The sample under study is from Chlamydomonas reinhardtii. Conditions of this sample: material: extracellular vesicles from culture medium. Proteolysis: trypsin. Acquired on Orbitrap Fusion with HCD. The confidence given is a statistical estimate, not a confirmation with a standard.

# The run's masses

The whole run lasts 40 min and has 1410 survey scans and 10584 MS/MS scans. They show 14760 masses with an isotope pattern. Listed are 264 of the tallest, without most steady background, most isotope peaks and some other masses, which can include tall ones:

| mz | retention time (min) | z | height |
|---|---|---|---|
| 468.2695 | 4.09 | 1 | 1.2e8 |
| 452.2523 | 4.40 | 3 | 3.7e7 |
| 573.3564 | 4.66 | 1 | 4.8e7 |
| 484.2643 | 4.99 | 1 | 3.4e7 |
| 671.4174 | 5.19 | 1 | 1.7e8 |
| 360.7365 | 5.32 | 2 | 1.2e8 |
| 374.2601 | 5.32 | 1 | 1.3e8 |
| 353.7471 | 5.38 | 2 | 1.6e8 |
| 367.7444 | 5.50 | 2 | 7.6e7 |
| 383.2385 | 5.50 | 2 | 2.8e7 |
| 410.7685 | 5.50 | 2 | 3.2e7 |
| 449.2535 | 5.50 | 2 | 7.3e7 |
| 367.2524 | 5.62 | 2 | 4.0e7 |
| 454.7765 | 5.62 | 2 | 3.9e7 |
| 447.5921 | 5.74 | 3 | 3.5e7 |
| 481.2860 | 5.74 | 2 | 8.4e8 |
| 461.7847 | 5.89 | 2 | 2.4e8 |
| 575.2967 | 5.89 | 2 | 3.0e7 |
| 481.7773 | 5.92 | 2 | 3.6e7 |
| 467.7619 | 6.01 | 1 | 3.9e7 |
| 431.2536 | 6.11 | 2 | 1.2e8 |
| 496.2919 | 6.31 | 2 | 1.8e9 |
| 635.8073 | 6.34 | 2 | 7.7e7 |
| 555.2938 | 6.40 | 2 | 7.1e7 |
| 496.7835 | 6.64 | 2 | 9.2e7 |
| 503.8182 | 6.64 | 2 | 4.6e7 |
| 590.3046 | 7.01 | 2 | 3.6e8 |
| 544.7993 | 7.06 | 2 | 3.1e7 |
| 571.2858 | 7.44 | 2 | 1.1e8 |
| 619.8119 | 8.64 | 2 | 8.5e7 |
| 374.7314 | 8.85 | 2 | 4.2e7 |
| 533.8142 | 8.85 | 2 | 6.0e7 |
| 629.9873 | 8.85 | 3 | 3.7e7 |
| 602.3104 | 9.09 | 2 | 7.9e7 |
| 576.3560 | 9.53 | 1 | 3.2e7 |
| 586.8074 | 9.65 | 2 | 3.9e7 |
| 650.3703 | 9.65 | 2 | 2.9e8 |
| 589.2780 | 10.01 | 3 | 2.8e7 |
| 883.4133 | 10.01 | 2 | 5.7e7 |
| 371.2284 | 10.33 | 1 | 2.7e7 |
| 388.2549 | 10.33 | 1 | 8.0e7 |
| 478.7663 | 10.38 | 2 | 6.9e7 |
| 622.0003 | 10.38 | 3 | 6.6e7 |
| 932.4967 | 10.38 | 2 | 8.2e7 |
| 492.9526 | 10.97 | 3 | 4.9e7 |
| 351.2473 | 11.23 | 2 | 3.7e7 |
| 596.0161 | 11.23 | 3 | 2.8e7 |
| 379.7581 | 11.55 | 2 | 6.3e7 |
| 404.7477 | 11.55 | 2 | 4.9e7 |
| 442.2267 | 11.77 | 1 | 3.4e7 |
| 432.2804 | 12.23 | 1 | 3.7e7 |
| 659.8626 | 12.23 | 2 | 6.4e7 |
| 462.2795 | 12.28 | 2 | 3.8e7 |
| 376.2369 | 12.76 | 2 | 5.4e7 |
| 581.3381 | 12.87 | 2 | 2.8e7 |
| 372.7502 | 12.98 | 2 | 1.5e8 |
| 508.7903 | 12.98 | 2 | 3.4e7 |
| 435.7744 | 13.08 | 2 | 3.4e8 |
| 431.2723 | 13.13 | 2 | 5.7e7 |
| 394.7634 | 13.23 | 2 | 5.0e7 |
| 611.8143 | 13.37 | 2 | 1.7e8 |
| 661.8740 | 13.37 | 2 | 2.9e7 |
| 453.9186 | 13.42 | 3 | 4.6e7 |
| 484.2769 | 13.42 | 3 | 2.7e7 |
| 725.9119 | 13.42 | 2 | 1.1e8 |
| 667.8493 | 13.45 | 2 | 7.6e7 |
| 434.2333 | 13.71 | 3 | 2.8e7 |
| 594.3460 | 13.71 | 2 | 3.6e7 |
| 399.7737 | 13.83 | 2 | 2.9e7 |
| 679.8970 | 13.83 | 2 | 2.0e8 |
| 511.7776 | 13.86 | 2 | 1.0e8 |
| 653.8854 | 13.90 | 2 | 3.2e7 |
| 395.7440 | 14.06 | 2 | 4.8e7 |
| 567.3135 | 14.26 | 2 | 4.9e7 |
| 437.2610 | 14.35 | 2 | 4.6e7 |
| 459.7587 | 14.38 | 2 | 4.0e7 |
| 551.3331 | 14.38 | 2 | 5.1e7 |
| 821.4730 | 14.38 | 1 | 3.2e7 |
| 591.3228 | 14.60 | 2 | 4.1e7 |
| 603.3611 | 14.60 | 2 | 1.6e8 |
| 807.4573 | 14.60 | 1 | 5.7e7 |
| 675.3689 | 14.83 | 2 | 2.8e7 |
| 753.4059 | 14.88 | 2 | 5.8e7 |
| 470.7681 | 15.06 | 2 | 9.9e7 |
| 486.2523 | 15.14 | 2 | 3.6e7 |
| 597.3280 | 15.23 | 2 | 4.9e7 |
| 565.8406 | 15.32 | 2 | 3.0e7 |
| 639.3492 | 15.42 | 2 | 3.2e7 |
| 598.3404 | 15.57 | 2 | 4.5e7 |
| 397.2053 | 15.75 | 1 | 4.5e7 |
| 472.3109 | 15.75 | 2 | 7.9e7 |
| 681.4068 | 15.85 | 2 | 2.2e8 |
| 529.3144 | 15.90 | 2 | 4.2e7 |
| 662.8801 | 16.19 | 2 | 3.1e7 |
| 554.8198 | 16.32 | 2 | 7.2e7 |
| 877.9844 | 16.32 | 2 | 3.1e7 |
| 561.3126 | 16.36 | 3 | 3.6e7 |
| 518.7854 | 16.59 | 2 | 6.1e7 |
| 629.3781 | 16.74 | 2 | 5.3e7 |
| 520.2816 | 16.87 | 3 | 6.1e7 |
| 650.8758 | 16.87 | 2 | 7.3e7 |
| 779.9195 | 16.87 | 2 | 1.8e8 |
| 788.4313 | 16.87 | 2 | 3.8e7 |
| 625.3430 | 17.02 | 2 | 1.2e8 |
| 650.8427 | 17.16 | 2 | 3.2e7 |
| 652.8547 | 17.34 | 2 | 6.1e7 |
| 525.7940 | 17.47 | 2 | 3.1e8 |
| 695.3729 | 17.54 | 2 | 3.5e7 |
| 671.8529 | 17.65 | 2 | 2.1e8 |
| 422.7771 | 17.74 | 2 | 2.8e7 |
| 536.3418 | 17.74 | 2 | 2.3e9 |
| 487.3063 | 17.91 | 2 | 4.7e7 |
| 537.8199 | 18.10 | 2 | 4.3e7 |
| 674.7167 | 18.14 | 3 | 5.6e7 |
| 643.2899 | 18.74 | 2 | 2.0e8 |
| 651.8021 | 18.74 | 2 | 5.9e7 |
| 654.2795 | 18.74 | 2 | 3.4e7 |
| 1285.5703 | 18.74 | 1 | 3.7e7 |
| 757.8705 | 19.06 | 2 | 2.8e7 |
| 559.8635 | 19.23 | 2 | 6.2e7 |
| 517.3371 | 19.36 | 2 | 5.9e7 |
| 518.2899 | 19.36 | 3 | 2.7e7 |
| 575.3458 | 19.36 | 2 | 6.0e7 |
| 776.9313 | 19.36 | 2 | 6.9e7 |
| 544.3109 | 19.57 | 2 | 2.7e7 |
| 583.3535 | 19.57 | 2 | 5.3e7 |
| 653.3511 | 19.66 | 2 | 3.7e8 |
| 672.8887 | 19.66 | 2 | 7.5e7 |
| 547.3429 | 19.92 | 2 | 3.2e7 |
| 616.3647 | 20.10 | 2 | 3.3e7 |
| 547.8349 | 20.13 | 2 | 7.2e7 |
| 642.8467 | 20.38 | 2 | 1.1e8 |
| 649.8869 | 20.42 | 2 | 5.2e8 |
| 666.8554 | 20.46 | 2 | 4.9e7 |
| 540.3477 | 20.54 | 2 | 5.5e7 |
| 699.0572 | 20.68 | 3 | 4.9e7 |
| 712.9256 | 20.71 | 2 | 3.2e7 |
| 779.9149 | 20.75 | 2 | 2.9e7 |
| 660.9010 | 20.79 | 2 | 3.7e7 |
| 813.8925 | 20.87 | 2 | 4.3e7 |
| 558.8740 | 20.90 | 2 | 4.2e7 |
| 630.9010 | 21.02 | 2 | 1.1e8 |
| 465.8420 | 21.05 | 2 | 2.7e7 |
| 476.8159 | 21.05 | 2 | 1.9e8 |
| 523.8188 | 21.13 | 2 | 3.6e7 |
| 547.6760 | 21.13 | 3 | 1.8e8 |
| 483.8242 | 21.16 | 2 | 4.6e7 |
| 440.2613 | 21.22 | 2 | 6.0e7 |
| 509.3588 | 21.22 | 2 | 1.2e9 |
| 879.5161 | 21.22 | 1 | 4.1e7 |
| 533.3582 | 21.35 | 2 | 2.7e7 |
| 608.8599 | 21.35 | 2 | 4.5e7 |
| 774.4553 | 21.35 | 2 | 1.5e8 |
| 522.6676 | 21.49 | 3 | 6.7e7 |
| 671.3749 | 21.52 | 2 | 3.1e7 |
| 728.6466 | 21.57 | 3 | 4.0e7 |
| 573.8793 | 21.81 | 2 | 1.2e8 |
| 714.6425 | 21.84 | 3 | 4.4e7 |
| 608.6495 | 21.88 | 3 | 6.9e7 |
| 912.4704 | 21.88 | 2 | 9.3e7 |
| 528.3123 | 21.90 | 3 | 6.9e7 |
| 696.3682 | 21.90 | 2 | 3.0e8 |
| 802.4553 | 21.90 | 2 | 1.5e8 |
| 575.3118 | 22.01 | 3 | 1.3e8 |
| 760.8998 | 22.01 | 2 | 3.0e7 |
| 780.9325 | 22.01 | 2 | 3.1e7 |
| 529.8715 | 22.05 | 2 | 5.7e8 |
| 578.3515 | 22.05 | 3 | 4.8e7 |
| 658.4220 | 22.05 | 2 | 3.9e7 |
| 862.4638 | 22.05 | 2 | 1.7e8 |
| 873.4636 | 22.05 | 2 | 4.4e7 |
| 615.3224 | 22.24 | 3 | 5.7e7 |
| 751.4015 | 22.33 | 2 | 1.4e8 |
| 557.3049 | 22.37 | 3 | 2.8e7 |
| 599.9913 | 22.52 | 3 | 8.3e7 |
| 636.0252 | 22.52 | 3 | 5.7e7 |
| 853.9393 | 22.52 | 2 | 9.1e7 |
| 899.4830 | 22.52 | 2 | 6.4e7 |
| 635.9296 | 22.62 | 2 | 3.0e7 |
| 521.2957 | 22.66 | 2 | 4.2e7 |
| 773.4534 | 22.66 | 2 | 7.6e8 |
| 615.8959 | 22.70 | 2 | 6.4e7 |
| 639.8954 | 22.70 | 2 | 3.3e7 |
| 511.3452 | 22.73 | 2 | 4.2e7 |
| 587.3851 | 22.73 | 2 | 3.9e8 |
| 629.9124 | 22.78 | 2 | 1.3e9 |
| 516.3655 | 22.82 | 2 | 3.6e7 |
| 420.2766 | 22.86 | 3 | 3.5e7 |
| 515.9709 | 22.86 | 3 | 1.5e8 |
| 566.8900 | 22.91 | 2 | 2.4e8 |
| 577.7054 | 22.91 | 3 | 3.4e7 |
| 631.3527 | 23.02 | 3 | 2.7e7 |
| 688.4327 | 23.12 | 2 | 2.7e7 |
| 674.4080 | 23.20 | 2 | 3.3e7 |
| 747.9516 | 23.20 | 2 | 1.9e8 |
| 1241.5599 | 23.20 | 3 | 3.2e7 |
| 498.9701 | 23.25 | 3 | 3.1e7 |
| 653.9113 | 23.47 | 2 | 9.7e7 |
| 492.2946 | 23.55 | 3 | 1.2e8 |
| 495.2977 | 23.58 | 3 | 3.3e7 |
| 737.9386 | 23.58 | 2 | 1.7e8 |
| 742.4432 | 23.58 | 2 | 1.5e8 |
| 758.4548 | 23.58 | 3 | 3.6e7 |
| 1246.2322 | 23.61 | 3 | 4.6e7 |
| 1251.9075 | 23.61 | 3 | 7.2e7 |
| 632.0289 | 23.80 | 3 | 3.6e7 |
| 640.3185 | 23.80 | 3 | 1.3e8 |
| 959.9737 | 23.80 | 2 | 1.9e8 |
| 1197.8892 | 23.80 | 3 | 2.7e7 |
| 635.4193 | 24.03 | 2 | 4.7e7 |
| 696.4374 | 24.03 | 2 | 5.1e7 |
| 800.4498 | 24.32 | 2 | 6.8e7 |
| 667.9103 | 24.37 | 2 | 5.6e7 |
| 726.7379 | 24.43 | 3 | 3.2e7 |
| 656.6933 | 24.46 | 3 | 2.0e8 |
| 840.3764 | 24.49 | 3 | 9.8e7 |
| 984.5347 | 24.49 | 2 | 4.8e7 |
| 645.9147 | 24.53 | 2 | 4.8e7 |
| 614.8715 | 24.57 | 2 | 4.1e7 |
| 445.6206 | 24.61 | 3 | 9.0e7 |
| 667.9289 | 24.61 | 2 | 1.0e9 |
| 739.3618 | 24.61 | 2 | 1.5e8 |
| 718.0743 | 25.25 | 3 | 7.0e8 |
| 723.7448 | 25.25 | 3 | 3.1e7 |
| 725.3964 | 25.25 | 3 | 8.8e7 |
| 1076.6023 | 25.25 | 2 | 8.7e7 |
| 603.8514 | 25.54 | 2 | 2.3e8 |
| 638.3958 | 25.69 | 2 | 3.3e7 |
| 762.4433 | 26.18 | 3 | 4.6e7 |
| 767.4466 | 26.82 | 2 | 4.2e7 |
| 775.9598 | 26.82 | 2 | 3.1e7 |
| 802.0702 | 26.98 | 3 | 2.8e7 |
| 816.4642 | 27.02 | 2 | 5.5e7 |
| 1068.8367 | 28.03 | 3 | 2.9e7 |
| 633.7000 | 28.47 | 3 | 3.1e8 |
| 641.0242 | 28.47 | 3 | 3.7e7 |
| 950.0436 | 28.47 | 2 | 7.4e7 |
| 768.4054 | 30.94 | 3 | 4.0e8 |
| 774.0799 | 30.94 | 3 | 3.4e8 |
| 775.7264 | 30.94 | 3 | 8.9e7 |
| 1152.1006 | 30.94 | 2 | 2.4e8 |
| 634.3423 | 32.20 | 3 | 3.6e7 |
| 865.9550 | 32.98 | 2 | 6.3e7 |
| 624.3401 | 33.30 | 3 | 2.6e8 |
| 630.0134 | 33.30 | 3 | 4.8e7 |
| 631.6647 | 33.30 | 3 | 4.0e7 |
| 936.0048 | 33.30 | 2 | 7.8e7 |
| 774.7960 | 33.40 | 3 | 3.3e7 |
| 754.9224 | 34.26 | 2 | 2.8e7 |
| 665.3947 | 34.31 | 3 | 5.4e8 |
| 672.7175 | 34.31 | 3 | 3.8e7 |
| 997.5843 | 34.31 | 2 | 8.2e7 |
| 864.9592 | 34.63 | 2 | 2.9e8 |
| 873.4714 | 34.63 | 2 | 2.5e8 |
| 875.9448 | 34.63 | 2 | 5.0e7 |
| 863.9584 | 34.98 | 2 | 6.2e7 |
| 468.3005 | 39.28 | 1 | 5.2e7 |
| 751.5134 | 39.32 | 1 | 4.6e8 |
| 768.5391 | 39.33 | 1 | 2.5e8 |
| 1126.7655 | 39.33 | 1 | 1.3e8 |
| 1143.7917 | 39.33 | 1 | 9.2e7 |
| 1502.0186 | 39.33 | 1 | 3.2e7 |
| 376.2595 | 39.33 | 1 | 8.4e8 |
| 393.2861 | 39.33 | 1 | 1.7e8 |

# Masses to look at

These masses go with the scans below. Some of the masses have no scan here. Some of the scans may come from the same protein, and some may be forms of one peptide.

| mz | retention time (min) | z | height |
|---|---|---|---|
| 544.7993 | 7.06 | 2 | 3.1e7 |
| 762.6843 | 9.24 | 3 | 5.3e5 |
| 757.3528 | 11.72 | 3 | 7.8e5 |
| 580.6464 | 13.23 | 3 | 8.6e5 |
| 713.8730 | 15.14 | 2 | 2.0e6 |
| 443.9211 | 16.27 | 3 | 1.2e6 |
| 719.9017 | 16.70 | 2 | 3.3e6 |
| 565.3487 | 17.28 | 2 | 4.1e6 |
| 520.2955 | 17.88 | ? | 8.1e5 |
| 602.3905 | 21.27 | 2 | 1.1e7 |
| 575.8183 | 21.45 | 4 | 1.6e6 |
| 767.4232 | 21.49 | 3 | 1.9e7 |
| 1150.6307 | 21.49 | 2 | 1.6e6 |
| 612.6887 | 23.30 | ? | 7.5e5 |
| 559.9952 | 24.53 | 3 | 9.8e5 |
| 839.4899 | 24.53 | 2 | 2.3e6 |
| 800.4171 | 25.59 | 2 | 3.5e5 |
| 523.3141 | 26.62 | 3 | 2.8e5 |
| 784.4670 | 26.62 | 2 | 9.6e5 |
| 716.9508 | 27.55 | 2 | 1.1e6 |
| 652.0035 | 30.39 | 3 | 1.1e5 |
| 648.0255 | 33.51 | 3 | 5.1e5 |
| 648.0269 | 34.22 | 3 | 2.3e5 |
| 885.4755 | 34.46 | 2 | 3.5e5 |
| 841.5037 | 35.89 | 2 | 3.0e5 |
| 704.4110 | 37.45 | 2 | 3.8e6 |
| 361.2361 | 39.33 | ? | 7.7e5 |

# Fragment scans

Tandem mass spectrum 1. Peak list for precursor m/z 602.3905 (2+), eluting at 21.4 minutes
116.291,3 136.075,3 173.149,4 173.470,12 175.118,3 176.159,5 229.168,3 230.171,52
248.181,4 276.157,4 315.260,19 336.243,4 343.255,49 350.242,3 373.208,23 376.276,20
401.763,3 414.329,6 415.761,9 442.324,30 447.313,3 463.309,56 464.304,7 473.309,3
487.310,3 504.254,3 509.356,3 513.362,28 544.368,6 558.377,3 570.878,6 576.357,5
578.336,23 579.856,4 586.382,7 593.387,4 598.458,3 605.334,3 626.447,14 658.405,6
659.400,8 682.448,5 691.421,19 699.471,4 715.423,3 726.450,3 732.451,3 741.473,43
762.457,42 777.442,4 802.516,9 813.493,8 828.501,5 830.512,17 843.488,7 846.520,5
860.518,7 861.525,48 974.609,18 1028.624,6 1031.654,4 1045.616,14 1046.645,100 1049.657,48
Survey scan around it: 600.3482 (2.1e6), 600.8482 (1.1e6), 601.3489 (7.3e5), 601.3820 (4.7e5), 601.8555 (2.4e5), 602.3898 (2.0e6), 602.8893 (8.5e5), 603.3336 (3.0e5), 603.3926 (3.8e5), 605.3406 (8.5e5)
Ions assigned:
- y1+, 376.276
- y2+, 463.309
- y3+, 578.336
- y4+, 691.421
- y5+, 762.457
- y6+, 861.525
- b1+, 343.255
- b2+, 442.324
- b3+, 513.362
- b4+, 626.447
- b5+, 741.473
- b6+, 828.501
- a1+, 315.260
- a2+, 414.329
- p-H2O++, 593.387
- cleaved tag, 230.171
Leading candidate: (tmt)-LVAIDSK(tmt)
Est. probability: 0.99
Could also be: -

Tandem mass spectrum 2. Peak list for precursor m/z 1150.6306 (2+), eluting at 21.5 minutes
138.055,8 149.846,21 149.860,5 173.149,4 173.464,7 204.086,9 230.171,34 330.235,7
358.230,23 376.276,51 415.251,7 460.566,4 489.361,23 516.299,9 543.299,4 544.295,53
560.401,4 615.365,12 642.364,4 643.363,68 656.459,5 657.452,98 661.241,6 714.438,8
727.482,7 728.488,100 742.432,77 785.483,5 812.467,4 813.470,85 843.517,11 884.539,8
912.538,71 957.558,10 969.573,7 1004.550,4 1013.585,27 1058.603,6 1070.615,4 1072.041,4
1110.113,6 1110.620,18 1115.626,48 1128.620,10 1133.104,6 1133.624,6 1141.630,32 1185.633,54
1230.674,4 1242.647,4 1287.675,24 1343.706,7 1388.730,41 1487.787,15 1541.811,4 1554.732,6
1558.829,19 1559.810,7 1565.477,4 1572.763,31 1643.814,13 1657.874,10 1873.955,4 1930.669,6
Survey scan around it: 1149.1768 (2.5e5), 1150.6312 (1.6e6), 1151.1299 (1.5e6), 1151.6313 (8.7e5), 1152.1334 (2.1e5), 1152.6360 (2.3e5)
Ions assigned:
- y1+, 376.276
- y2+, 489.361
- y3+, 560.401
- y4+, 657.452
- y5+, 728.488
- y6+, 843.517
- y7+, 957.558
- y8+, 1058.603
- y9+, 1115.626
- y11+, 1287.675
- y12+, 1388.730
- y13+, 1487.787
- y14+, 1558.829
- b1+, 358.230
- b2+, 415.251
- b3+, 544.295
- b4+, 643.363
- b5+, 742.432
- b6+, 813.470
- b7+, 912.538
- b8+, 1013.585
- b9+, 1070.615
- b10+, 1185.633
- b11+, 1242.647
- b12+, 1343.706
- b14+, 1572.763
- b15+, 1643.814
- y14-NH3+, 1541.811
- a1+, 330.235
- a3+, 516.299
- a4+, 615.365
- a5+, 714.438
- a7+, 884.539
- p-H2O++, 1141.630
- cleaved tag, 230.171
Leading candidate: (tmt)-QGEVVAVTGDGTNDAPALK(tmt)
Est. probability: 0.99
Could also be: -

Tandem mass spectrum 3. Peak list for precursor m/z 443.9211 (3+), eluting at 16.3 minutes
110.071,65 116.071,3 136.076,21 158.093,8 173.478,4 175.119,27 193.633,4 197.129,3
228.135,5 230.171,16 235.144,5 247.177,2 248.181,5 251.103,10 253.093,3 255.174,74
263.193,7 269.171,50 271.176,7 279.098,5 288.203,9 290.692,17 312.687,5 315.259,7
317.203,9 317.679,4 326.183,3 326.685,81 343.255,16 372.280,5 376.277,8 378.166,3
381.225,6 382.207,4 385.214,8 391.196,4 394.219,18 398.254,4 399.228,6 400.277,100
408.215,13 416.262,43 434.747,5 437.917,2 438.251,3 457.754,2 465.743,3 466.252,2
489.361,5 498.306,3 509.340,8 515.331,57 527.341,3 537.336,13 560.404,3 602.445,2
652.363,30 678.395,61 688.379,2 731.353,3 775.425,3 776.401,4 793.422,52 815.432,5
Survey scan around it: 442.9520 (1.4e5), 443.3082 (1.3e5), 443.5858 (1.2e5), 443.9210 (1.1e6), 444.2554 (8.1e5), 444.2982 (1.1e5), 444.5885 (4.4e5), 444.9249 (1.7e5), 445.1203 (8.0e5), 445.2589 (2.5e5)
Ions assigned:
- y1+, 175.119
- y2+, 288.203
- y3+, 416.262
- y4+, 515.331
- y5+, 678.395
- y6+, 793.422
- y7++, 465.743
- b1+, 343.255
- b2+, 400.277
- b3+, 537.336
- b3++, 269.171
- b4+, 652.363
- b4++, 326.685
- b5+, 815.432
- b5++, 408.215
- b6++, 457.754
- y1-NH3+, 158.093
- y2-NH3+, 271.176
- y3-H2O+, 398.254
- y4-NH3+, 498.306
- y6-NH3+, 776.401
- b4-H2O++, 317.679
- a1+, 315.259
- a2+, 372.280
- a3+, 509.340
- p-H2O+++, 437.917
- int(VQ), 228.135
- int(DY-CO), 251.103
- int(HD), 253.093
- int(DY), 279.098
- int(DYV), 378.166
- int(YVQ), 391.196
- imm(H), 110.071
- imm(Y), 136.076
- cleaved tag, 230.171
- p-H2O+++ M+1, 438.251
Leading candidate: (tmt)-LGHDYVQLR
Est. probability: 0.99
Could also be: -

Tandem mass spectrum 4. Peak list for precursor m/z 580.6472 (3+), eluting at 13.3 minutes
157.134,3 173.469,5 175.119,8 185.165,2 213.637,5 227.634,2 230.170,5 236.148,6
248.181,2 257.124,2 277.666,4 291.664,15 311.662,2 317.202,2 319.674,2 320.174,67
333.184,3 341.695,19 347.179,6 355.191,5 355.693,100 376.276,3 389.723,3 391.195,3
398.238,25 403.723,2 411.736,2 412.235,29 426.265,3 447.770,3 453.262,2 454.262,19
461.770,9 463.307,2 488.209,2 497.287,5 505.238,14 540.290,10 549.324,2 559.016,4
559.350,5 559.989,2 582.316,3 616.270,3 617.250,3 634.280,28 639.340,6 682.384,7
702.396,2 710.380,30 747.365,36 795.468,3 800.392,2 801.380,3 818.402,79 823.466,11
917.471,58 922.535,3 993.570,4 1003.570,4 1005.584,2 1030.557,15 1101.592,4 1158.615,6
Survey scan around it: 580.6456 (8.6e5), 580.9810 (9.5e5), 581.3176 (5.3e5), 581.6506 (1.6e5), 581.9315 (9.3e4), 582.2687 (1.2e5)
Ions assigned:
- y1+, 175.119
- y3+, 391.195
- y4+, 505.238
- y5+, 634.280
- y6+, 747.365
- y7+, 818.402
- y8+, 917.471
- y9+, 1030.557
- y10+, 1101.592
- y11+, 1158.615
- b1+, 317.202
- b2+, 454.262
- b2++, 227.634
- b3+, 582.316
- b3++, 291.664
- b4+, 639.340
- b4++, 320.174
- b5+, 710.380
- b5++, 355.693
- b6+, 823.466
- b6++, 412.235
- b7+, 922.535
- b7++, 461.770
- b8+, 993.570
- b8++, 497.287
- y4-NH3+, 488.209
- y5-H2O+, 616.270
- y5-NH3+, 617.250
- y7-H2O+, 800.392
- y7-NH3+, 801.380
- b4-NH3++, 311.662
- b5-NH3++, 347.179
- b6-NH3++, 403.723
- a2+, 426.265
- a5+, 682.384
- a6+, 795.468
- int(QGA), 257.124
- cleaved tag, 230.170
Leading candidate: (tmt)-SHQGAIVAIENSER
Est. probability: 0.99
Could also be: -

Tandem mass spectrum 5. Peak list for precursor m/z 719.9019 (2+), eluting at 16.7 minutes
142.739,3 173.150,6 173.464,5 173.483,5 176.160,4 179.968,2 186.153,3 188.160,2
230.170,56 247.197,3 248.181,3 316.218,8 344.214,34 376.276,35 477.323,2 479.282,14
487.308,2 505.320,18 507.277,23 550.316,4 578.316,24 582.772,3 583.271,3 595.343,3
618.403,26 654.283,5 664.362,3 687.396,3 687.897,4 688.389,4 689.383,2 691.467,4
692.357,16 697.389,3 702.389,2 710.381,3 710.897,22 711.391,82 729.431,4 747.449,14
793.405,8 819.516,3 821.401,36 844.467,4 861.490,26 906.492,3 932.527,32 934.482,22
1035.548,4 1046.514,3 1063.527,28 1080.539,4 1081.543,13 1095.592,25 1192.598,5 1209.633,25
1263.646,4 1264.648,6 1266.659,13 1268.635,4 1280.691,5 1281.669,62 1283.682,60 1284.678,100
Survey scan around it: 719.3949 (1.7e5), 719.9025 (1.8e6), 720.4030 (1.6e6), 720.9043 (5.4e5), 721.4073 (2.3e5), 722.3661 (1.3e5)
Ions assigned:
- y1+, 376.276
- y2+, 505.320
- y3+, 618.403
- y4+, 747.449
- y5+, 861.490
- y6+, 932.527
- y7+, 1095.592
- b1+, 344.214
- b2+, 507.277
- b3+, 578.316
- b4+, 692.357
- b5+, 821.401
- b6+, 934.482
- b7+, 1063.527
- y2-H2O+, 487.308
- y4-H2O+, 729.431
- y5-NH3+, 844.467
- a1+, 316.218
- a2+, 479.282
- a3+, 550.316
- a4+, 664.362
- a5+, 793.405
- a6+, 906.492
- p-H2O++, 710.897
- p-NH3++, 711.391
- cleaved tag, 230.170
Leading candidate: (tmt)-NYANELEK(tmt)
Est. probability: 0.99
Could also be: -

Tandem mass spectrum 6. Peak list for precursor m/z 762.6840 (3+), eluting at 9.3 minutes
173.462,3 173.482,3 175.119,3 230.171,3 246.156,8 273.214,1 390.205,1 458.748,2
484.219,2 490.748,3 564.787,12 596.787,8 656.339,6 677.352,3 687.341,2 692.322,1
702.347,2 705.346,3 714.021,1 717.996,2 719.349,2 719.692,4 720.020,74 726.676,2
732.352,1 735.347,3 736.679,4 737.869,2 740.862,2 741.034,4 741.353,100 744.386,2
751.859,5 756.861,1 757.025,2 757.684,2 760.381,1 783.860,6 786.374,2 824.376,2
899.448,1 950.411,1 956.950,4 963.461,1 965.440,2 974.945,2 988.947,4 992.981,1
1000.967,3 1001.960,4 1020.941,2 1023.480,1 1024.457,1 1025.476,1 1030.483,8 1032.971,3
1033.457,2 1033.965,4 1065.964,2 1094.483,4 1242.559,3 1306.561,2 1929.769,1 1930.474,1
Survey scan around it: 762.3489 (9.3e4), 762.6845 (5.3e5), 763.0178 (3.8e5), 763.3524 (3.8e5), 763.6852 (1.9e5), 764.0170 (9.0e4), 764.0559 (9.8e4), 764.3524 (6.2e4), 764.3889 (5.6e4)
Ions assigned:
- y1+, 175.119
- y2+, 246.156
- y10+, 1094.483
- y12+, 1306.561
- b1+, 390.205
- b4+, 677.352
- b5+, 824.376
- b6++, 490.748
- b8++, 596.787
- b11++, 719.349
- b12++, 783.860
- b16++, 1020.941
- y6-CH4SO+, 656.339
- y10-CH4SO+, 1030.483
- y12-CH4SO+, 1242.559
- b6-NH3+, 963.461
- p-CH4SO+++, 741.353
- cleaved tag, 230.171
Leading candidate: (tmt)-C(cam)SSLM(ox)RPDGSTEPM(ox)TEAR
Est. probability: 0.90
Could also be: -

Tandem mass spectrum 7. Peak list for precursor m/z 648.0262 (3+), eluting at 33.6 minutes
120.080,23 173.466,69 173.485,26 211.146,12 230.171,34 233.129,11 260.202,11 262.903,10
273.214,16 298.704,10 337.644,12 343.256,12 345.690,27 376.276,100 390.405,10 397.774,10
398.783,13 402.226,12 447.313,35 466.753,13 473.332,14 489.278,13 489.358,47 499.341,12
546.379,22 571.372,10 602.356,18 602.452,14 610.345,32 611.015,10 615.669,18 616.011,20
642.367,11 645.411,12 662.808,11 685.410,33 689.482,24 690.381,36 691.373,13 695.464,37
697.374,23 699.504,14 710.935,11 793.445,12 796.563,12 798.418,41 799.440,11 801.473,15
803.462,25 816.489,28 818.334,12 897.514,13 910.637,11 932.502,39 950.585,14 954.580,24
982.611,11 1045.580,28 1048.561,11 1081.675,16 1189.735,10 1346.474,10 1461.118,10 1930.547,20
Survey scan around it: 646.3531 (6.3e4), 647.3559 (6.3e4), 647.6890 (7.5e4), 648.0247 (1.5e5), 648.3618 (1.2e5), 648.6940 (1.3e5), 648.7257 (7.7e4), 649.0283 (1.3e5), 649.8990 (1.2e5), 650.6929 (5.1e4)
Ions assigned:
- y1+, 376.276
- y2+, 447.313
- y3+, 610.345
- y4+, 697.374
- y5+, 798.418
- b1+, 343.256
- b4+, 690.381
- b5+, 803.462
- b6+, 932.502
- b7+, 1045.580
- y10-H2O++, 691.373
- cleaved tag, 230.171
Leading candidate: (tmt)-LAEM(ox)IELVTSM(diox)AK(tmt)
Est. probability: 0.90
Could also be: -

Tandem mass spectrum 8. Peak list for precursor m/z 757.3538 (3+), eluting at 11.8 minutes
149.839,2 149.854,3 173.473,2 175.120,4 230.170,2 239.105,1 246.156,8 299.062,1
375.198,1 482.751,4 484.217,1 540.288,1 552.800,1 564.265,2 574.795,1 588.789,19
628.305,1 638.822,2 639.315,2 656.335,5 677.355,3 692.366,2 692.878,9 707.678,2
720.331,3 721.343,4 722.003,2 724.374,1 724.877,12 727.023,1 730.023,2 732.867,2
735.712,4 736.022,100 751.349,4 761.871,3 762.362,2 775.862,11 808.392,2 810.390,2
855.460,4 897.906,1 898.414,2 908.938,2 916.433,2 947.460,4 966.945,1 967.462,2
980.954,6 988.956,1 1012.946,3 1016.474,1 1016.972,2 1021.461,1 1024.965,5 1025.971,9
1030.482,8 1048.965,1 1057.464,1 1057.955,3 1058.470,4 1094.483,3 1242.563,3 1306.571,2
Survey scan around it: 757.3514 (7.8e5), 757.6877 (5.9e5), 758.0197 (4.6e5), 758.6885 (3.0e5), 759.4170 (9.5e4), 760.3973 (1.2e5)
Relative to scan 6, this peptide measures about 15.99 Da lighter. Recurring here: scan 6's b4+, y1+, y2+, y10+ and y12+. Shifted by that mass, divided by the ion's charge: that scan's b5+ to 808.392, b6++ to 482.751, b8++ to 588.789, b12++ to 775.862, b16++ to 1012.946.
Ions assigned:
- y1+, 175.120
- y2+, 246.156
- y3+, 375.198
- y6+, 720.331
- y10+, 1094.483
- y12+, 1306.571
- b3+, 564.265
- b4+, 677.355
- b5+, 808.392
- b6++, 482.751
- b8++, 588.789
- b12++, 775.862
- b14++, 897.906
- b16++, 1012.946
- y6-CH4SO+, 656.335
- y10-CH4SO+, 1030.482
- y12-CH4SO+, 1242.563
- b6-NH3+, 947.460
- p-CH4SO+++, 736.022
- p-H2O+++, 751.349
- cleaved tag, 230.170
- b14++ M+1, 898.414
Leading candidate: (tmt)-C(cam)SSLMRPDGSTEPM(ox)TEAR
Est. probability: 0.99
Could also be: -

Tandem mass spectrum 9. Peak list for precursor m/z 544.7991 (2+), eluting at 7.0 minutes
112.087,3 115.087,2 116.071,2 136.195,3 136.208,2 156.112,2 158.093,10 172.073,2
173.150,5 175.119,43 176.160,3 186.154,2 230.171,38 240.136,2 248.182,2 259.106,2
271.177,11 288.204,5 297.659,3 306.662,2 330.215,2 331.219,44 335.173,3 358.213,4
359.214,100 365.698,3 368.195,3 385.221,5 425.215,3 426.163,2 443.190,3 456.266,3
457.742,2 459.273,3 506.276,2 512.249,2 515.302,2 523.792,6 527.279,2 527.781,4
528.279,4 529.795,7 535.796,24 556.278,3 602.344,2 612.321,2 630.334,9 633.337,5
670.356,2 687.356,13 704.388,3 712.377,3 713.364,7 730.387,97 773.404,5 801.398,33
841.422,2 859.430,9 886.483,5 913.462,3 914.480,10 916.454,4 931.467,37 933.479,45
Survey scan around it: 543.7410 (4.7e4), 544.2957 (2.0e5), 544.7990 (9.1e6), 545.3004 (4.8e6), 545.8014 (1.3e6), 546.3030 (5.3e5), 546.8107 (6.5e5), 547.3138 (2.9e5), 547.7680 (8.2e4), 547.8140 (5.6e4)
Ions assigned:
- y1+, 175.119
- y2+, 288.204
- y4+, 459.273
- y6+, 633.337
- y7+, 730.387
- y7++, 365.698
- b1+, 359.214
- b2+, 456.266
- b4+, 630.334
- b5+, 687.356
- b6+, 801.398
- b7+, 914.480
- y1-NH3+, 158.093
- y2-NH3+, 271.177
- y3-NH3+, 385.221
- y7-H2O+, 712.377
- y7-NH3+, 713.364
- b4-H2O+, 612.321
- a1+, 331.219
- a3+, 515.302
- a6+, 773.404
- a7+, 886.483
- p-H2O++, 535.796
- int(GN), 172.073
- int(SGN), 259.106
- int(PSSGN), 443.190
- int(PSSGNL), 556.278
- imm(R-NH3), 112.087
- cleaved tag, 230.171
Leading candidate: (tmt)-EPSSGNLR
Est. probability: 0.99
Could also be: -

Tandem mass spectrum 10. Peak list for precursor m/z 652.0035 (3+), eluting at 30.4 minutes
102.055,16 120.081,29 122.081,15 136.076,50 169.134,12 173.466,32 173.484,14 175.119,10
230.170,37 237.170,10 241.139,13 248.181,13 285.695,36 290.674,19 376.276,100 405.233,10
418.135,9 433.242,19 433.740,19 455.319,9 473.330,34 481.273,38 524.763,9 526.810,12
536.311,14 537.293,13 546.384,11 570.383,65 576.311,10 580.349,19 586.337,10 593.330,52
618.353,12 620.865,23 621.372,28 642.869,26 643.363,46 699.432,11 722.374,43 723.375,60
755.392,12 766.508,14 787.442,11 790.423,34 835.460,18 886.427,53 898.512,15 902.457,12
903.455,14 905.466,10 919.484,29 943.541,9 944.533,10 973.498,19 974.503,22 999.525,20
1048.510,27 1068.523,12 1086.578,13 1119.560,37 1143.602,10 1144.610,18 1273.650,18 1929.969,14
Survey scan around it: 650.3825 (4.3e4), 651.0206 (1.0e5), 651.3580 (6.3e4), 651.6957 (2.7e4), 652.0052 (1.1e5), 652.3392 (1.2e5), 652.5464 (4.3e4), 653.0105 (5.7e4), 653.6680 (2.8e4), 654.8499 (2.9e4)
Ions assigned:
- y1+, 376.276
- y2+, 536.311
- y3+, 593.330
- y4+, 722.374
- y5+, 835.460
- b4+, 643.363
- b5+, 790.423
- b6+, 919.484
- b7+, 1048.510
- b8+, 1119.560
- y3-NH3+, 576.311
- b6-NH3+, 902.457
- imm(E), 102.055
- imm(F), 120.081
- cleaved tag, 230.170
Leading candidate: (tmt)-QLGDFEEALEGC(cam)K(tmt)
Est. probability: 0.99
Could also be: -

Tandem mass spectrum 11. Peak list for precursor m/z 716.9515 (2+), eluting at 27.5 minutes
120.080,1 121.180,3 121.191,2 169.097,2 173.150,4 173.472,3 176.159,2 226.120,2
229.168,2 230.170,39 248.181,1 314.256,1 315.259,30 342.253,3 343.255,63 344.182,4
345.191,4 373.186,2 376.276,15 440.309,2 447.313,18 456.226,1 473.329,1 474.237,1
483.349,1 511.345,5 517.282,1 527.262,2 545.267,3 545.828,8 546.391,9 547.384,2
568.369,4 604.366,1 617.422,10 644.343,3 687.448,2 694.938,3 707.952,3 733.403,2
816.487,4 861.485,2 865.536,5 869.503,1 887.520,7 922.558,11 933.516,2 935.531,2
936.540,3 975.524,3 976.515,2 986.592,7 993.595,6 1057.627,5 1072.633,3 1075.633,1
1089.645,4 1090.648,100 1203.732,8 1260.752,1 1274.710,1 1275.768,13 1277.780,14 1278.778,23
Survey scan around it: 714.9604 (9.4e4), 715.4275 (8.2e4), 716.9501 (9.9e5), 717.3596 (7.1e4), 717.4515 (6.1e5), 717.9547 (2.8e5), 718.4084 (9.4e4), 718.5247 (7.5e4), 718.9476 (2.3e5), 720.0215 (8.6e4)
Ions assigned:
- y1+, 376.276
- y2+, 447.313
- y4+, 617.422
- y6+, 865.536
- y7+, 922.558
- y8+, 993.595
- y9+, 1090.648
- y9++, 545.828
- b1+, 343.255
- b2+, 440.309
- b3+, 511.345
- b4+, 568.369
- b6+, 816.487
- b7+, 887.520
- b8+, 986.592
- b9+, 1057.627
- y9-H2O+, 1072.633
- b7-H2O+, 869.503
- a1+, 315.259
- a3+, 483.349
- p-H2O++, 707.952
- int(PA), 169.097
- int(PAG), 226.120
- int(PAGF), 373.186
- int(PAGFT), 474.237
- imm(F), 120.080
- cleaved tag, 230.170
Leading candidate: (tmt)-LPAGFTAVAK(tmt)
Est. probability: 0.99
Could also be: -

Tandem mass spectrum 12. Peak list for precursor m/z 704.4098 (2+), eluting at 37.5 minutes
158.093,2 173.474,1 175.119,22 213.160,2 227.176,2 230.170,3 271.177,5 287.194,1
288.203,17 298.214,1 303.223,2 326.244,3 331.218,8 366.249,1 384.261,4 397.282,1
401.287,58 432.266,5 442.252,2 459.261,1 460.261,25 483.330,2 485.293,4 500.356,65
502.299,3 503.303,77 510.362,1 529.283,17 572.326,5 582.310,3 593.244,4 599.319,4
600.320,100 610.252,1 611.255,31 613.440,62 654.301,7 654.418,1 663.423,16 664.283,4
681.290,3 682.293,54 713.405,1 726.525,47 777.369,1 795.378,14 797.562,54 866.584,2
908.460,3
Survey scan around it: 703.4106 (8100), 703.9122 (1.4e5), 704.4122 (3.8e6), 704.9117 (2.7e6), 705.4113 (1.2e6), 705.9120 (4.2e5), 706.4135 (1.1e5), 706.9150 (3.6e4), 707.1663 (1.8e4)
Ions assigned:
- y1+, 175.119
- y2+, 288.203
- y3+, 401.287
- y4+, 500.356
- y5+, 613.440
- y6+, 726.525
- y7+, 797.562
- b1+, 331.218
- b2+, 460.261
- b3+, 611.255
- b4+, 682.293
- b5+, 795.378
- b6+, 908.460
- y1-NH3+, 158.093
- y2-NH3+, 271.177
- y3-NH3+, 384.261
- y4-NH3+, 483.330
- b2-H2O+, 442.252
- b3-H2O+, 593.244
- b4-H2O+, 664.283
- b5-H2O+, 777.369
- a1+, 303.223
- a2+, 432.266
- a4+, 654.301
- int(LV), 213.160
- int(LL), 227.176
- int(ALL), 298.214
- int(LLV), 326.244
- int(ALLV), 397.282
- cleaved tag, 230.170
Leading candidate: (tmt)-TEC(triox)ALLVLLR
Est. probability: 0.90
Could also be: -

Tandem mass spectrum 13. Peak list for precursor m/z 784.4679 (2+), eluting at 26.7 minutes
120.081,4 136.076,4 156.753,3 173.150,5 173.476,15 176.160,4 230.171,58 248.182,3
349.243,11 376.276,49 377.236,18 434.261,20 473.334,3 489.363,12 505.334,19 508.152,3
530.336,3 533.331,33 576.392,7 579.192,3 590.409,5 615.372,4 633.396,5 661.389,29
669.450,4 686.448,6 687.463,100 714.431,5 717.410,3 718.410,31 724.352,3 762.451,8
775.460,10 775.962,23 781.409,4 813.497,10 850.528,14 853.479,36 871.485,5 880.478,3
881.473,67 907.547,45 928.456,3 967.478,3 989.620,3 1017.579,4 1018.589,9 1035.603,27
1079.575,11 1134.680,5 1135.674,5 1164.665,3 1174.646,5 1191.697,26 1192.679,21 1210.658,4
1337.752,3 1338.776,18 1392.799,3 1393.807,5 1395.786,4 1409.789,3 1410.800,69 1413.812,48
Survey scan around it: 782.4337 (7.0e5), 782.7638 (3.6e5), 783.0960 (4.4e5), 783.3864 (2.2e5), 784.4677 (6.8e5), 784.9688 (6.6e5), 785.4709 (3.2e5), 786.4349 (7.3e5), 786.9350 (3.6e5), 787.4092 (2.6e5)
Ions assigned:
- y1+, 376.276
- y2+, 489.363
- y3+, 590.409
- y4+, 687.463
- y5+, 850.528
- y6+, 907.547
- y7+, 1035.603
- y8+, 1134.680
- y9+, 1191.697
- b1+, 377.236
- b2+, 434.261
- b3+, 533.331
- b4+, 661.389
- b5+, 718.410
- b6+, 881.473
- b8+, 1079.575
- y4-H2O+, 669.450
- y7-NH3+, 1018.589
- b9-H2O+, 1174.646
- a1+, 349.243
- a3+, 505.334
- a4+, 633.396
- a6+, 853.479
- p-H2O++, 775.460
- p-NH3++, 775.962
- imm(F), 120.081
- imm(Y), 136.076
- cleaved tag, 230.171
- y8+ M+1, 1135.674
Leading candidate: (tmt)-FGVQGYPTLK(tmt)
Est. probability: 0.99
Could also be: -

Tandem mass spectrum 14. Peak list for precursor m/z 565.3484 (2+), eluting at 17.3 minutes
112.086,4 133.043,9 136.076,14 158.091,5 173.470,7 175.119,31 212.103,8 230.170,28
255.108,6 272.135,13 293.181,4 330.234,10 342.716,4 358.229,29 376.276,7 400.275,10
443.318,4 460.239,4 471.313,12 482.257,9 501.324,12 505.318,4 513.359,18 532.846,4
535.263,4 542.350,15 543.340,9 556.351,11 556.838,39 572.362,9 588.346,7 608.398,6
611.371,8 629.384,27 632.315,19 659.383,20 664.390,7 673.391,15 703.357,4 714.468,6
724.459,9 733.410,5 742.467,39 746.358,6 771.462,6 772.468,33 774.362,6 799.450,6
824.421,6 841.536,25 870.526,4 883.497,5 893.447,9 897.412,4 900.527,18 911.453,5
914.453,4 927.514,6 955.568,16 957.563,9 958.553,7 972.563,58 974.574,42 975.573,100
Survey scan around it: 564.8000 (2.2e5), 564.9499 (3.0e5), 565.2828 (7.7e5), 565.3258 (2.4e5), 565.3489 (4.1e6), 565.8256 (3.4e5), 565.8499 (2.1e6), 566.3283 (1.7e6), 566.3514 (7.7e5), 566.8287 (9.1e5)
Ions assigned:
- y1+, 175.119
- y5+, 588.346
- y6+, 659.383
- y7+, 772.468
- b1+, 358.229
- b2+, 471.313
- b3+, 542.350
- b4+, 629.384
- b5+, 742.467
- b6+, 841.536
- y1-NH3+, 158.091
- y2-NH3+, 272.135
- b4-H2O+, 611.371
- b5-H2O+, 724.459
- a1+, 330.234
- a2+, 443.318
- a5+, 714.468
- p-NH3++, 556.838
- imm(R-NH3), 112.086
- cleaved tag, 230.170
Leading candidate: (tmt)-QIASLVNR
Est. probability: 0.99
Could also be: -

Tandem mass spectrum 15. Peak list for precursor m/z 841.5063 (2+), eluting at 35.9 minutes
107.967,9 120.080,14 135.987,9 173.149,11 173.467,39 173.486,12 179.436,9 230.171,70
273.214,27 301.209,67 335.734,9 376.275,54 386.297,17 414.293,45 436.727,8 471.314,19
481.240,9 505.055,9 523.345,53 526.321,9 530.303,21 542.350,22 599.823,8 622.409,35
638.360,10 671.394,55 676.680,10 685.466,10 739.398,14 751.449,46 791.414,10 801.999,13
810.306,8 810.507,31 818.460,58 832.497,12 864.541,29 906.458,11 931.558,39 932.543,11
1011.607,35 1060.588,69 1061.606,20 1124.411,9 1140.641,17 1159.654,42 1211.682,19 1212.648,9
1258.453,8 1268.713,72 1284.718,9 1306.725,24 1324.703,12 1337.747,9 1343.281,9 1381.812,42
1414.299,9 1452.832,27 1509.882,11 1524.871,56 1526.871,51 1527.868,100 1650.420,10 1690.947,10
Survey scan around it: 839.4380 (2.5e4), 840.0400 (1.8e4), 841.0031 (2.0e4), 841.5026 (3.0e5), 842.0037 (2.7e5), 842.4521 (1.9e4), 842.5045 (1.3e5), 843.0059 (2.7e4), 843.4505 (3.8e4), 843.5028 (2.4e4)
Ions assigned:
- y1+, 376.275
- y2+, 523.345
- y3+, 622.409
- y4+, 751.449
- y5+, 864.541
- y6+, 1011.607
- y7+, 1140.641
- y8+, 1211.682
- y9+, 1268.713
- y10+, 1381.812
- b1+, 301.209
- b2+, 414.293
- b3+, 471.314
- b4+, 542.350
- b5+, 671.394
- b6+, 818.460
- b7+, 931.558
- b8+, 1060.588
- b9+, 1159.654
- b10+, 1306.725
- a1+, 273.214
- a2+, 386.297
- p-H2O++, 832.497
- imm(F), 120.080
- cleaved tag, 230.171
Leading candidate: (tmt)-AIGAEFIEVFK(tmt)
Est. probability: 0.90
Could also be: -

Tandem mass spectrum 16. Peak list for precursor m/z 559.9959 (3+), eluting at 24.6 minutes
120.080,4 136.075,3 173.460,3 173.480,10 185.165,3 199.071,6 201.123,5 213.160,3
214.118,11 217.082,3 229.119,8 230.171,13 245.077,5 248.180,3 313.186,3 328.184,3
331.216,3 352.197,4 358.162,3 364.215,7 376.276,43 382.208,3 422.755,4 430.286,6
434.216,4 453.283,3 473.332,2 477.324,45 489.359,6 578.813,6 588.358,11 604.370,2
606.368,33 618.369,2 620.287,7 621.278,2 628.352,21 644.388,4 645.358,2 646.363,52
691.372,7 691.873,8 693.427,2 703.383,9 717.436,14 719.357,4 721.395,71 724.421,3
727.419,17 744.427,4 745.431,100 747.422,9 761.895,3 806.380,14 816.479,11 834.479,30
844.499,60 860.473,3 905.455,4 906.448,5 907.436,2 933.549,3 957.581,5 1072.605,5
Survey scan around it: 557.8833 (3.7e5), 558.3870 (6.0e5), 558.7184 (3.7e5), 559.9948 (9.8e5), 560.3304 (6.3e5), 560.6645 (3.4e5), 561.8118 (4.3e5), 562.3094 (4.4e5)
Ions assigned:
- y1+, 376.276
- y2+, 477.324
- y3+, 606.368
- y4+, 721.395
- y5+, 834.479
- y6+, 933.549
- b1+, 331.216
- b2+, 430.286
- b4+, 646.363
- b5+, 745.431
- b6+, 844.499
- b7+, 957.581
- b8+, 1072.605
- y3-H2O+, 588.358
- y4-H2O+, 703.383
- y4-H2O++, 352.197
- b4-H2O+, 628.352
- b5-H2O+, 727.419
- a4+, 618.369
- a5+, 717.436
- int(VL-CO), 185.165
- int(ES-H2O), 199.071
- int(VE-CO), 201.123
- int(VL), 213.160
- int(ES), 217.082
- int(VE), 229.119
- int(DE), 245.077
- int(VLD), 328.184
- int(LDE), 358.162
- cleaved tag, 230.171
Leading candidate: (tmt)-TVESVVLDETK(tmt)
Est. probability: 0.99
Could also be: -

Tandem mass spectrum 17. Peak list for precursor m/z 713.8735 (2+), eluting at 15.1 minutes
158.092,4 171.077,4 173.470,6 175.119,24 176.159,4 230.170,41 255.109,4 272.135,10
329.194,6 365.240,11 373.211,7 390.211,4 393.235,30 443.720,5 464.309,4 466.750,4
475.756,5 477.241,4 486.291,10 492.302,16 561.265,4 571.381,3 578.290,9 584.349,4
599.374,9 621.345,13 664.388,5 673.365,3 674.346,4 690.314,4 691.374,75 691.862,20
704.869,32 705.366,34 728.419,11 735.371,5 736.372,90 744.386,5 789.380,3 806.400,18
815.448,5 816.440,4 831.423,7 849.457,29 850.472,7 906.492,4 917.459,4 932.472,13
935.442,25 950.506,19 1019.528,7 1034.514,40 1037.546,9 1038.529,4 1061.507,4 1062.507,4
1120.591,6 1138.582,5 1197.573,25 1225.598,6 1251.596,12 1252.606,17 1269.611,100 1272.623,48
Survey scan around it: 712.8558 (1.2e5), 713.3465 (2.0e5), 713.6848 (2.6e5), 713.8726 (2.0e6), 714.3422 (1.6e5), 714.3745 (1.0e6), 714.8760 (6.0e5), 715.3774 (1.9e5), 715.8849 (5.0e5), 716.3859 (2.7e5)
Ions assigned:
- y1+, 175.119
- y3+, 390.211
- y4+, 477.241
- y5+, 578.290
- y6+, 691.374
- y7+, 806.400
- y8+, 935.442
- y9+, 1034.514
- b1+, 393.235
- b2+, 492.302
- b3+, 621.345
- b4+, 736.372
- b5+, 849.457
- b6+, 950.506
- b7+, 1037.546
- b8+, 1138.582
- y1-NH3+, 158.092
- y2-NH3+, 272.135
- y5-NH3+, 561.265
- y6-H2O+, 673.365
- y6-NH3+, 674.346
- y7-NH3+, 789.380
- b7-H2O+, 1019.528
- a1+, 365.240
- a2+, 464.309
- p-H2O++, 704.869
- p-NH3++, 705.366
- cleaved tag, 230.170
Leading candidate: (tmt)-YVEDITSTNR
Est. probability: 0.99
Could also be: -

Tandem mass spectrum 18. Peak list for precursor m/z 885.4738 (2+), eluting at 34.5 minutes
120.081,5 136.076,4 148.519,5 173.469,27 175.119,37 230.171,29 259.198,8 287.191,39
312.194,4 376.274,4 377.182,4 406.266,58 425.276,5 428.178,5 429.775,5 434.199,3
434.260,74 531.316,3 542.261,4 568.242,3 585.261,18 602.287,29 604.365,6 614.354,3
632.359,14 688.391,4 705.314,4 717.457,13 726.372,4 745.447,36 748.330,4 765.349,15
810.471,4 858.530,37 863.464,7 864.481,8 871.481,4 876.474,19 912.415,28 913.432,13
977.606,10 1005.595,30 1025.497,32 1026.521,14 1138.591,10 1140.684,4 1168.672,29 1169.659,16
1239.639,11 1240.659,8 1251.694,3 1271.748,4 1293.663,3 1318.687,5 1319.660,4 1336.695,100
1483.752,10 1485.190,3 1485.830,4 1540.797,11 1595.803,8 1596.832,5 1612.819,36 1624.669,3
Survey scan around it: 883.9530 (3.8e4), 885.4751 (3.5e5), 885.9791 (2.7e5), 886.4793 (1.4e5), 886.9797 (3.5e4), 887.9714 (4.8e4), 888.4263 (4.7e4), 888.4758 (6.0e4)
Ions assigned:
- y1+, 175.119
- y3+, 377.182
- y4+, 434.199
- y6+, 602.287
- y7+, 765.349
- y8+, 912.415
- y9+, 1025.497
- y10+, 1138.591
- y11+, 1239.639
- y12+, 1336.695
- y13+, 1483.752
- b1+, 287.191
- b2+, 434.260
- b3+, 531.316
- b4+, 632.359
- b5+, 745.447
- b6+, 858.530
- b7+, 1005.595
- b8+, 1168.672
- b13+, 1595.803
- y6-NH3+, 585.261
- y7-NH3+, 748.330
- y12-H2O+, 1318.687
- y12-NH3+, 1319.660
- b4-H2O+, 614.354
- a1+, 259.198
- a2+, 406.266
- a4+, 604.365
- a7+, 977.606
- p-H2O++, 876.474
- int(PTI), 312.194
- int(PTIL), 425.276
- int(PAGSD), 428.178
- imm(F), 120.081
- imm(Y), 136.076
- cleaved tag, 230.171
Leading candidate: (tmt)-GFPTILFYPAGSDR
Est. probability: 0.99
Could also be: -

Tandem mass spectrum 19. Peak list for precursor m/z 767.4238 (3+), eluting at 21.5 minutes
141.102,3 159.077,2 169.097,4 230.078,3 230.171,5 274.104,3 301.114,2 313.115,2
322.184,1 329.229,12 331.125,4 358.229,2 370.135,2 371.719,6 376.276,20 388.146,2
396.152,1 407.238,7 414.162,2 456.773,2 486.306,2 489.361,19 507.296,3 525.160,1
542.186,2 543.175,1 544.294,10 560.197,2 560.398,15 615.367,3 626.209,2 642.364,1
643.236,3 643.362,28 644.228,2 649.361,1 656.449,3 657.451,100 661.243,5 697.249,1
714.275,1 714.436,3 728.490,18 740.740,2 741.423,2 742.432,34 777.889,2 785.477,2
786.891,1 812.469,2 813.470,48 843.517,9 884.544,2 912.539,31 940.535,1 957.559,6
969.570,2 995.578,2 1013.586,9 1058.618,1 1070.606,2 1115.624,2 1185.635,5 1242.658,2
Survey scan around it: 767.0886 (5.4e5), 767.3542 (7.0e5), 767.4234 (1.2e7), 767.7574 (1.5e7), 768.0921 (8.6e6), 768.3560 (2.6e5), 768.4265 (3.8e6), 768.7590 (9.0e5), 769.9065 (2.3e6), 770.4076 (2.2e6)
The same neutral mass as scan 2, at another charge and at about the same time. Recurring here: scan 2's y1+, y2+, y3+, y4+, y5+, y6+, y7+ and y9+.
Ions assigned:
- y1+, 376.276
- y2+, 489.361
- y3+, 560.398
- y4+, 657.451
- y4++, 329.229
- y5+, 728.490
- y6+, 843.517
- y7+, 957.559
- y9+, 1115.624
- b1+, 358.229
- b3+, 544.294
- b4+, 643.362
- b5+, 742.432
- b6+, 813.470
- b7+, 912.539
- b8+, 1013.586
- b9+, 1070.606
- b10+, 1185.635
- b11+, 1242.658
- y7-NH3+, 940.535
- b8-H2O+, 995.578
- a4+, 615.367
- a5+, 714.436
- a6+, 785.477
- a7+, 884.544
- int(AP-CO), 141.102
- int(TG), 159.077
- int(AP), 169.097
- int(ND), 230.078
- int(TGD), 274.104
- int(NDA), 301.114
- int(TND-H2O), 313.115
- int(TND), 331.125
- int(DGTN), 388.146
- cleaved tag, 230.171
Leading candidate: (tmt)-QGEVVAVTGDGTNDAPALK(tmt)
Est. probability: 0.99
Could also be: -

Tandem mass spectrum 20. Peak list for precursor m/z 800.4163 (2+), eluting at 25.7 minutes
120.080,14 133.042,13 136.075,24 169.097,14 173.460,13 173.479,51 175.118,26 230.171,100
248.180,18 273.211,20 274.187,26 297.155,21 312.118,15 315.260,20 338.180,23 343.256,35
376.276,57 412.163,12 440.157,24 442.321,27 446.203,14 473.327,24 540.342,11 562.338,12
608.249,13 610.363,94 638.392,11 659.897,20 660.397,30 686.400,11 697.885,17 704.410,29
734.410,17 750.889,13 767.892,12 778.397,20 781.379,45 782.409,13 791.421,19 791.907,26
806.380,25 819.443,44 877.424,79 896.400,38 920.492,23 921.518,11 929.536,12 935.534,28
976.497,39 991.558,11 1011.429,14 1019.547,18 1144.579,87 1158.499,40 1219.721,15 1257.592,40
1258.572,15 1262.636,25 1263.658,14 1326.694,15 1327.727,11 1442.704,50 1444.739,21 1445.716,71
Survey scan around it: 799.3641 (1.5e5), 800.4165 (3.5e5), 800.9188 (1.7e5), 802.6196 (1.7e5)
Ions assigned:
- y1+, 175.118
- y2+, 338.180
- y6+, 781.379
- y7+, 896.400
- y8+, 1011.429
- y9+, 1158.499
- y10+, 1257.592
- b1+, 343.256
- b2+, 442.321
- b4+, 704.410
- b5+, 819.443
- b6+, 920.492
- b7+, 1019.547
- b9+, 1262.636
- b4-H2O+, 686.400
- a1+, 315.260
- a7+, 991.558
- p-H2O++, 791.421
- p-NH3++, 791.907
- imm(F), 120.080
- imm(Y), 136.075
- cleaved tag, 230.171
Leading candidate: (tmt)-LVFDDTVNEYR
Est. probability: 0.99
Could also be: -

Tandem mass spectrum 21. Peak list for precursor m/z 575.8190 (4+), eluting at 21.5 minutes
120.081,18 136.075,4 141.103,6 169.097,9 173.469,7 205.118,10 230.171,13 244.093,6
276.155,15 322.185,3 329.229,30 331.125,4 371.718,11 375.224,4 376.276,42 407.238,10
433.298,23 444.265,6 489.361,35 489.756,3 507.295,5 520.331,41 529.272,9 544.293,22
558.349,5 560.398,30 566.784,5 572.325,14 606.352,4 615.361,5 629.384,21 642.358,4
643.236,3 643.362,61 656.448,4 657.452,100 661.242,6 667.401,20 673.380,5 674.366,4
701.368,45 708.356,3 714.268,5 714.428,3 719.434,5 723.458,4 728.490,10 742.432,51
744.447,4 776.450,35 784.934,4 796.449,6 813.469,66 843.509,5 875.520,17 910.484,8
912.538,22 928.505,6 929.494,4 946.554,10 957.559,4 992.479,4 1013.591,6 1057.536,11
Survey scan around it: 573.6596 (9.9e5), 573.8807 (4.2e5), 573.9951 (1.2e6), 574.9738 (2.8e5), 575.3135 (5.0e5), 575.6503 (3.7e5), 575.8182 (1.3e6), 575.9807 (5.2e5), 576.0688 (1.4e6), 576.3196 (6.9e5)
Same neutral mass as scan 2, at another charge and at about the same time. Recurring here: scan 2's b8+, y1+, y2+, y3+, y4+, y5+, y6+ and y7+.
Ions assigned:
- y1+, 376.276
- y2+, 489.361
- y3+, 560.398
- y4+, 657.452
- y4++, 329.229
- y5+, 728.490
- y6+, 843.509
- y7+, 957.559
- b3+, 544.293
- b4+, 643.362
- b5+, 742.432
- b6+, 813.469
- b7+, 912.538
- b8+, 1013.591
- b6-NH3+, 796.449
- int(AP-CO), 141.103
- int(AP), 169.097
- int(TND), 331.125
- cleaved tag, 230.171
Leading candidate: (tmt)-QGEVVAVTGDGTNDAPALK(tmt)
Est. probability: 0.99
Could also be: -

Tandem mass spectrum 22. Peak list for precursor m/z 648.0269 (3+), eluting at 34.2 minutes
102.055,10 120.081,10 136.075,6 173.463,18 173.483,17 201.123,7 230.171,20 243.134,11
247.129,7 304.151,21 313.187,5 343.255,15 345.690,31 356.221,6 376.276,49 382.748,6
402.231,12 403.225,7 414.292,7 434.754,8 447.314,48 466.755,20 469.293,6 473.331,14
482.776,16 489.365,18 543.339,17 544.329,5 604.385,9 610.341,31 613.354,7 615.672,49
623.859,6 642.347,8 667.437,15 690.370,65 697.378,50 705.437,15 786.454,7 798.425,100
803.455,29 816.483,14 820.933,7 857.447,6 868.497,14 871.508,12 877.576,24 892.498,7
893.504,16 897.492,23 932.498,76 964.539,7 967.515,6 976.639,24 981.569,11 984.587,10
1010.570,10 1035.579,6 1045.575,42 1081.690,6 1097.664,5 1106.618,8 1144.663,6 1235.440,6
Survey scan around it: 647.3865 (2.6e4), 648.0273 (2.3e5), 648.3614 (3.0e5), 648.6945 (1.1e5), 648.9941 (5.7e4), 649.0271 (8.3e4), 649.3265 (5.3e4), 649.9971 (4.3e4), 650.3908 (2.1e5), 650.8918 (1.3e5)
Same precursor as scan 7. Recurring here: scan 7's b5+, b6+, b7+, y1+, y2+, y3+, y4+ and y5+.
Ions assigned:
- y1+, 376.276
- y2+, 447.314
- y3+, 610.341
- y4+, 697.378
- y5+, 798.425
- y6+, 897.492
- y7+, 1010.570
- b1+, 343.255
- b2+, 414.292
- b3+, 543.339
- b4+, 690.370
- b5+, 803.455
- b6+, 932.498
- b7+, 1045.575
- b6-CH4SO+, 868.497
- p-NH3+++, 642.347
- int(VT), 201.123
- int(IE), 243.134
- int(IEL), 356.221
- imm(E), 102.055
- cleaved tag, 230.171
Leading candidate: (tmt)-LAEM(ox)IELVTSM(diox)AK(tmt)
Est. probability: 0.90
Could also be: -

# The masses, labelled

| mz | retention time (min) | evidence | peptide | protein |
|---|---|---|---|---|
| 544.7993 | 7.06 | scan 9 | (tmt)-EPSSGNLR | Calcium-transporting ATPase (A0A2K3E3U6) |
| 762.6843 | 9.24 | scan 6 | (tmt)-C(cam)SSLM(ox)RPDGSTEPM(ox)TEAR | Calcium-transporting ATPase (A0A2K3E3U6) |
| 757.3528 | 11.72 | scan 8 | (tmt)-C(cam)SSLMRPDGSTEPM(ox)TEAR | Calcium-transporting ATPase (A0A2K3E3U6) |
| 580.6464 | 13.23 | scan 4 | (tmt)-SHQGAIVAIENSER | GMP synthase [glutamine-hydrolyzing] (Q84UB2) |
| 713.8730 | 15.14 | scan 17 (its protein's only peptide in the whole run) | (tmt)-YVEDITSTNR | ACT domain-containing protein (A0A2K3E8D8) (rests on one peptide) |
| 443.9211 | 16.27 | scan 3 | (tmt)-LGHDYVQLR | Calcium-transporting ATPase (A0A2K3E3U6) |
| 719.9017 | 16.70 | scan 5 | (tmt)-NYANELEK(tmt) | GMP synthase [glutamine-hydrolyzing] (Q84UB2) |
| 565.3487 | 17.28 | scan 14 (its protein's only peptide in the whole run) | (tmt)-QIASLVNR | fructose-bisphosphatase (A8IKQ0) (rests on one peptide) |
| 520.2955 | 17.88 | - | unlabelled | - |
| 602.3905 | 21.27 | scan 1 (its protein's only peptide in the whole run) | (tmt)-LVAIDSK(tmt) | 30S ribosomal protein S16, chloroplastic (A8JDN8) (rests on one peptide) |
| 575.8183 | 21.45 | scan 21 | (tmt)-QGEVVAVTGDGTNDAPALK(tmt) | Calcium-transporting ATPase (A0A2K3E3U6) |
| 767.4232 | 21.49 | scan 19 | (tmt)-QGEVVAVTGDGTNDAPALK(tmt) | Calcium-transporting ATPase (A0A2K3E3U6) |
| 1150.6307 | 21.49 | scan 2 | (tmt)-QGEVVAVTGDGTNDAPALK(tmt) | Calcium-transporting ATPase (A0A2K3E3U6) |
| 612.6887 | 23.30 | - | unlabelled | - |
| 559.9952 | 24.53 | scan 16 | (tmt)-TVESVVLDETK(tmt) | PDI |
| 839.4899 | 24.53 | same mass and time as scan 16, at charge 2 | (tmt)-TVESVVLDETK(tmt) | PDI |
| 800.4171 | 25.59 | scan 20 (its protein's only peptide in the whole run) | (tmt)-LVFDDTVNEYR | Ribosome biogenesis regulatory protein (A0A2K3E650) (rests on one peptide) |
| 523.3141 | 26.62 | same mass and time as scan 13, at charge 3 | (tmt)-FGVQGYPTLK(tmt) | PDI |
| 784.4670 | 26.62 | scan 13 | (tmt)-FGVQGYPTLK(tmt) | PDI |
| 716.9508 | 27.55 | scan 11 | (tmt)-LPAGFTAVAK(tmt) | GMP synthase [glutamine-hydrolyzing] (Q84UB2) |
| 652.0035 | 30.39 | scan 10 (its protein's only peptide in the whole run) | (tmt)-QLGDFEEALEGC(cam)K(tmt) | Uncharacterized protein (A0A2K3DS55) (rests on one peptide) |
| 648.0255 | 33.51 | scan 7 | (tmt)-LAEM(ox)IELVTSM(diox)AK(tmt) | Calcium-transporting ATPase (A0A2K3E3U6) |
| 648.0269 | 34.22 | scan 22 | (tmt)-LAEM(ox)IELVTSM(diox)AK(tmt) | Calcium-transporting ATPase (A0A2K3E3U6) |
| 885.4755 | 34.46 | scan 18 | (tmt)-GFPTILFYPAGSDR | PDI |
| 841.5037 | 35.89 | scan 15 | (tmt)-AIGAEFIEVFK(tmt) | GMP synthase [glutamine-hydrolyzing] (Q84UB2) |
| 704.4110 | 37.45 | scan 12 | (tmt)-TEC(triox)ALLVLLR | Calcium-transporting ATPase (A0A2K3E3U6) |
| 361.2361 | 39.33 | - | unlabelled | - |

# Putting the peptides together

- Scans 2, 3, 6, 7, 8, 9, 12, 19, 21 and 22: 6 peptides of Calcium-transporting ATPase (CHLRE_02g145100v5, A0A2K3E3U6). These scans cover residues 444-453, 455-463, 489-496, 510-540 and 674-692 of its 1184 residues.
- Scans 4, 5, 11 and 15: 4 peptides of GMP synthase [glutamine-hydrolyzing] (CHLRE_02g092900v5, Q84UB2). These scans cover residues 150-173 and 311-329 of its 535 residues.
- Scans 13, 16 and 18: 3 peptides of Protein disulfide-isomerase (PDI, O48949). These scans cover residues 119-128, 402-412 and 465-478 of its 532 residues.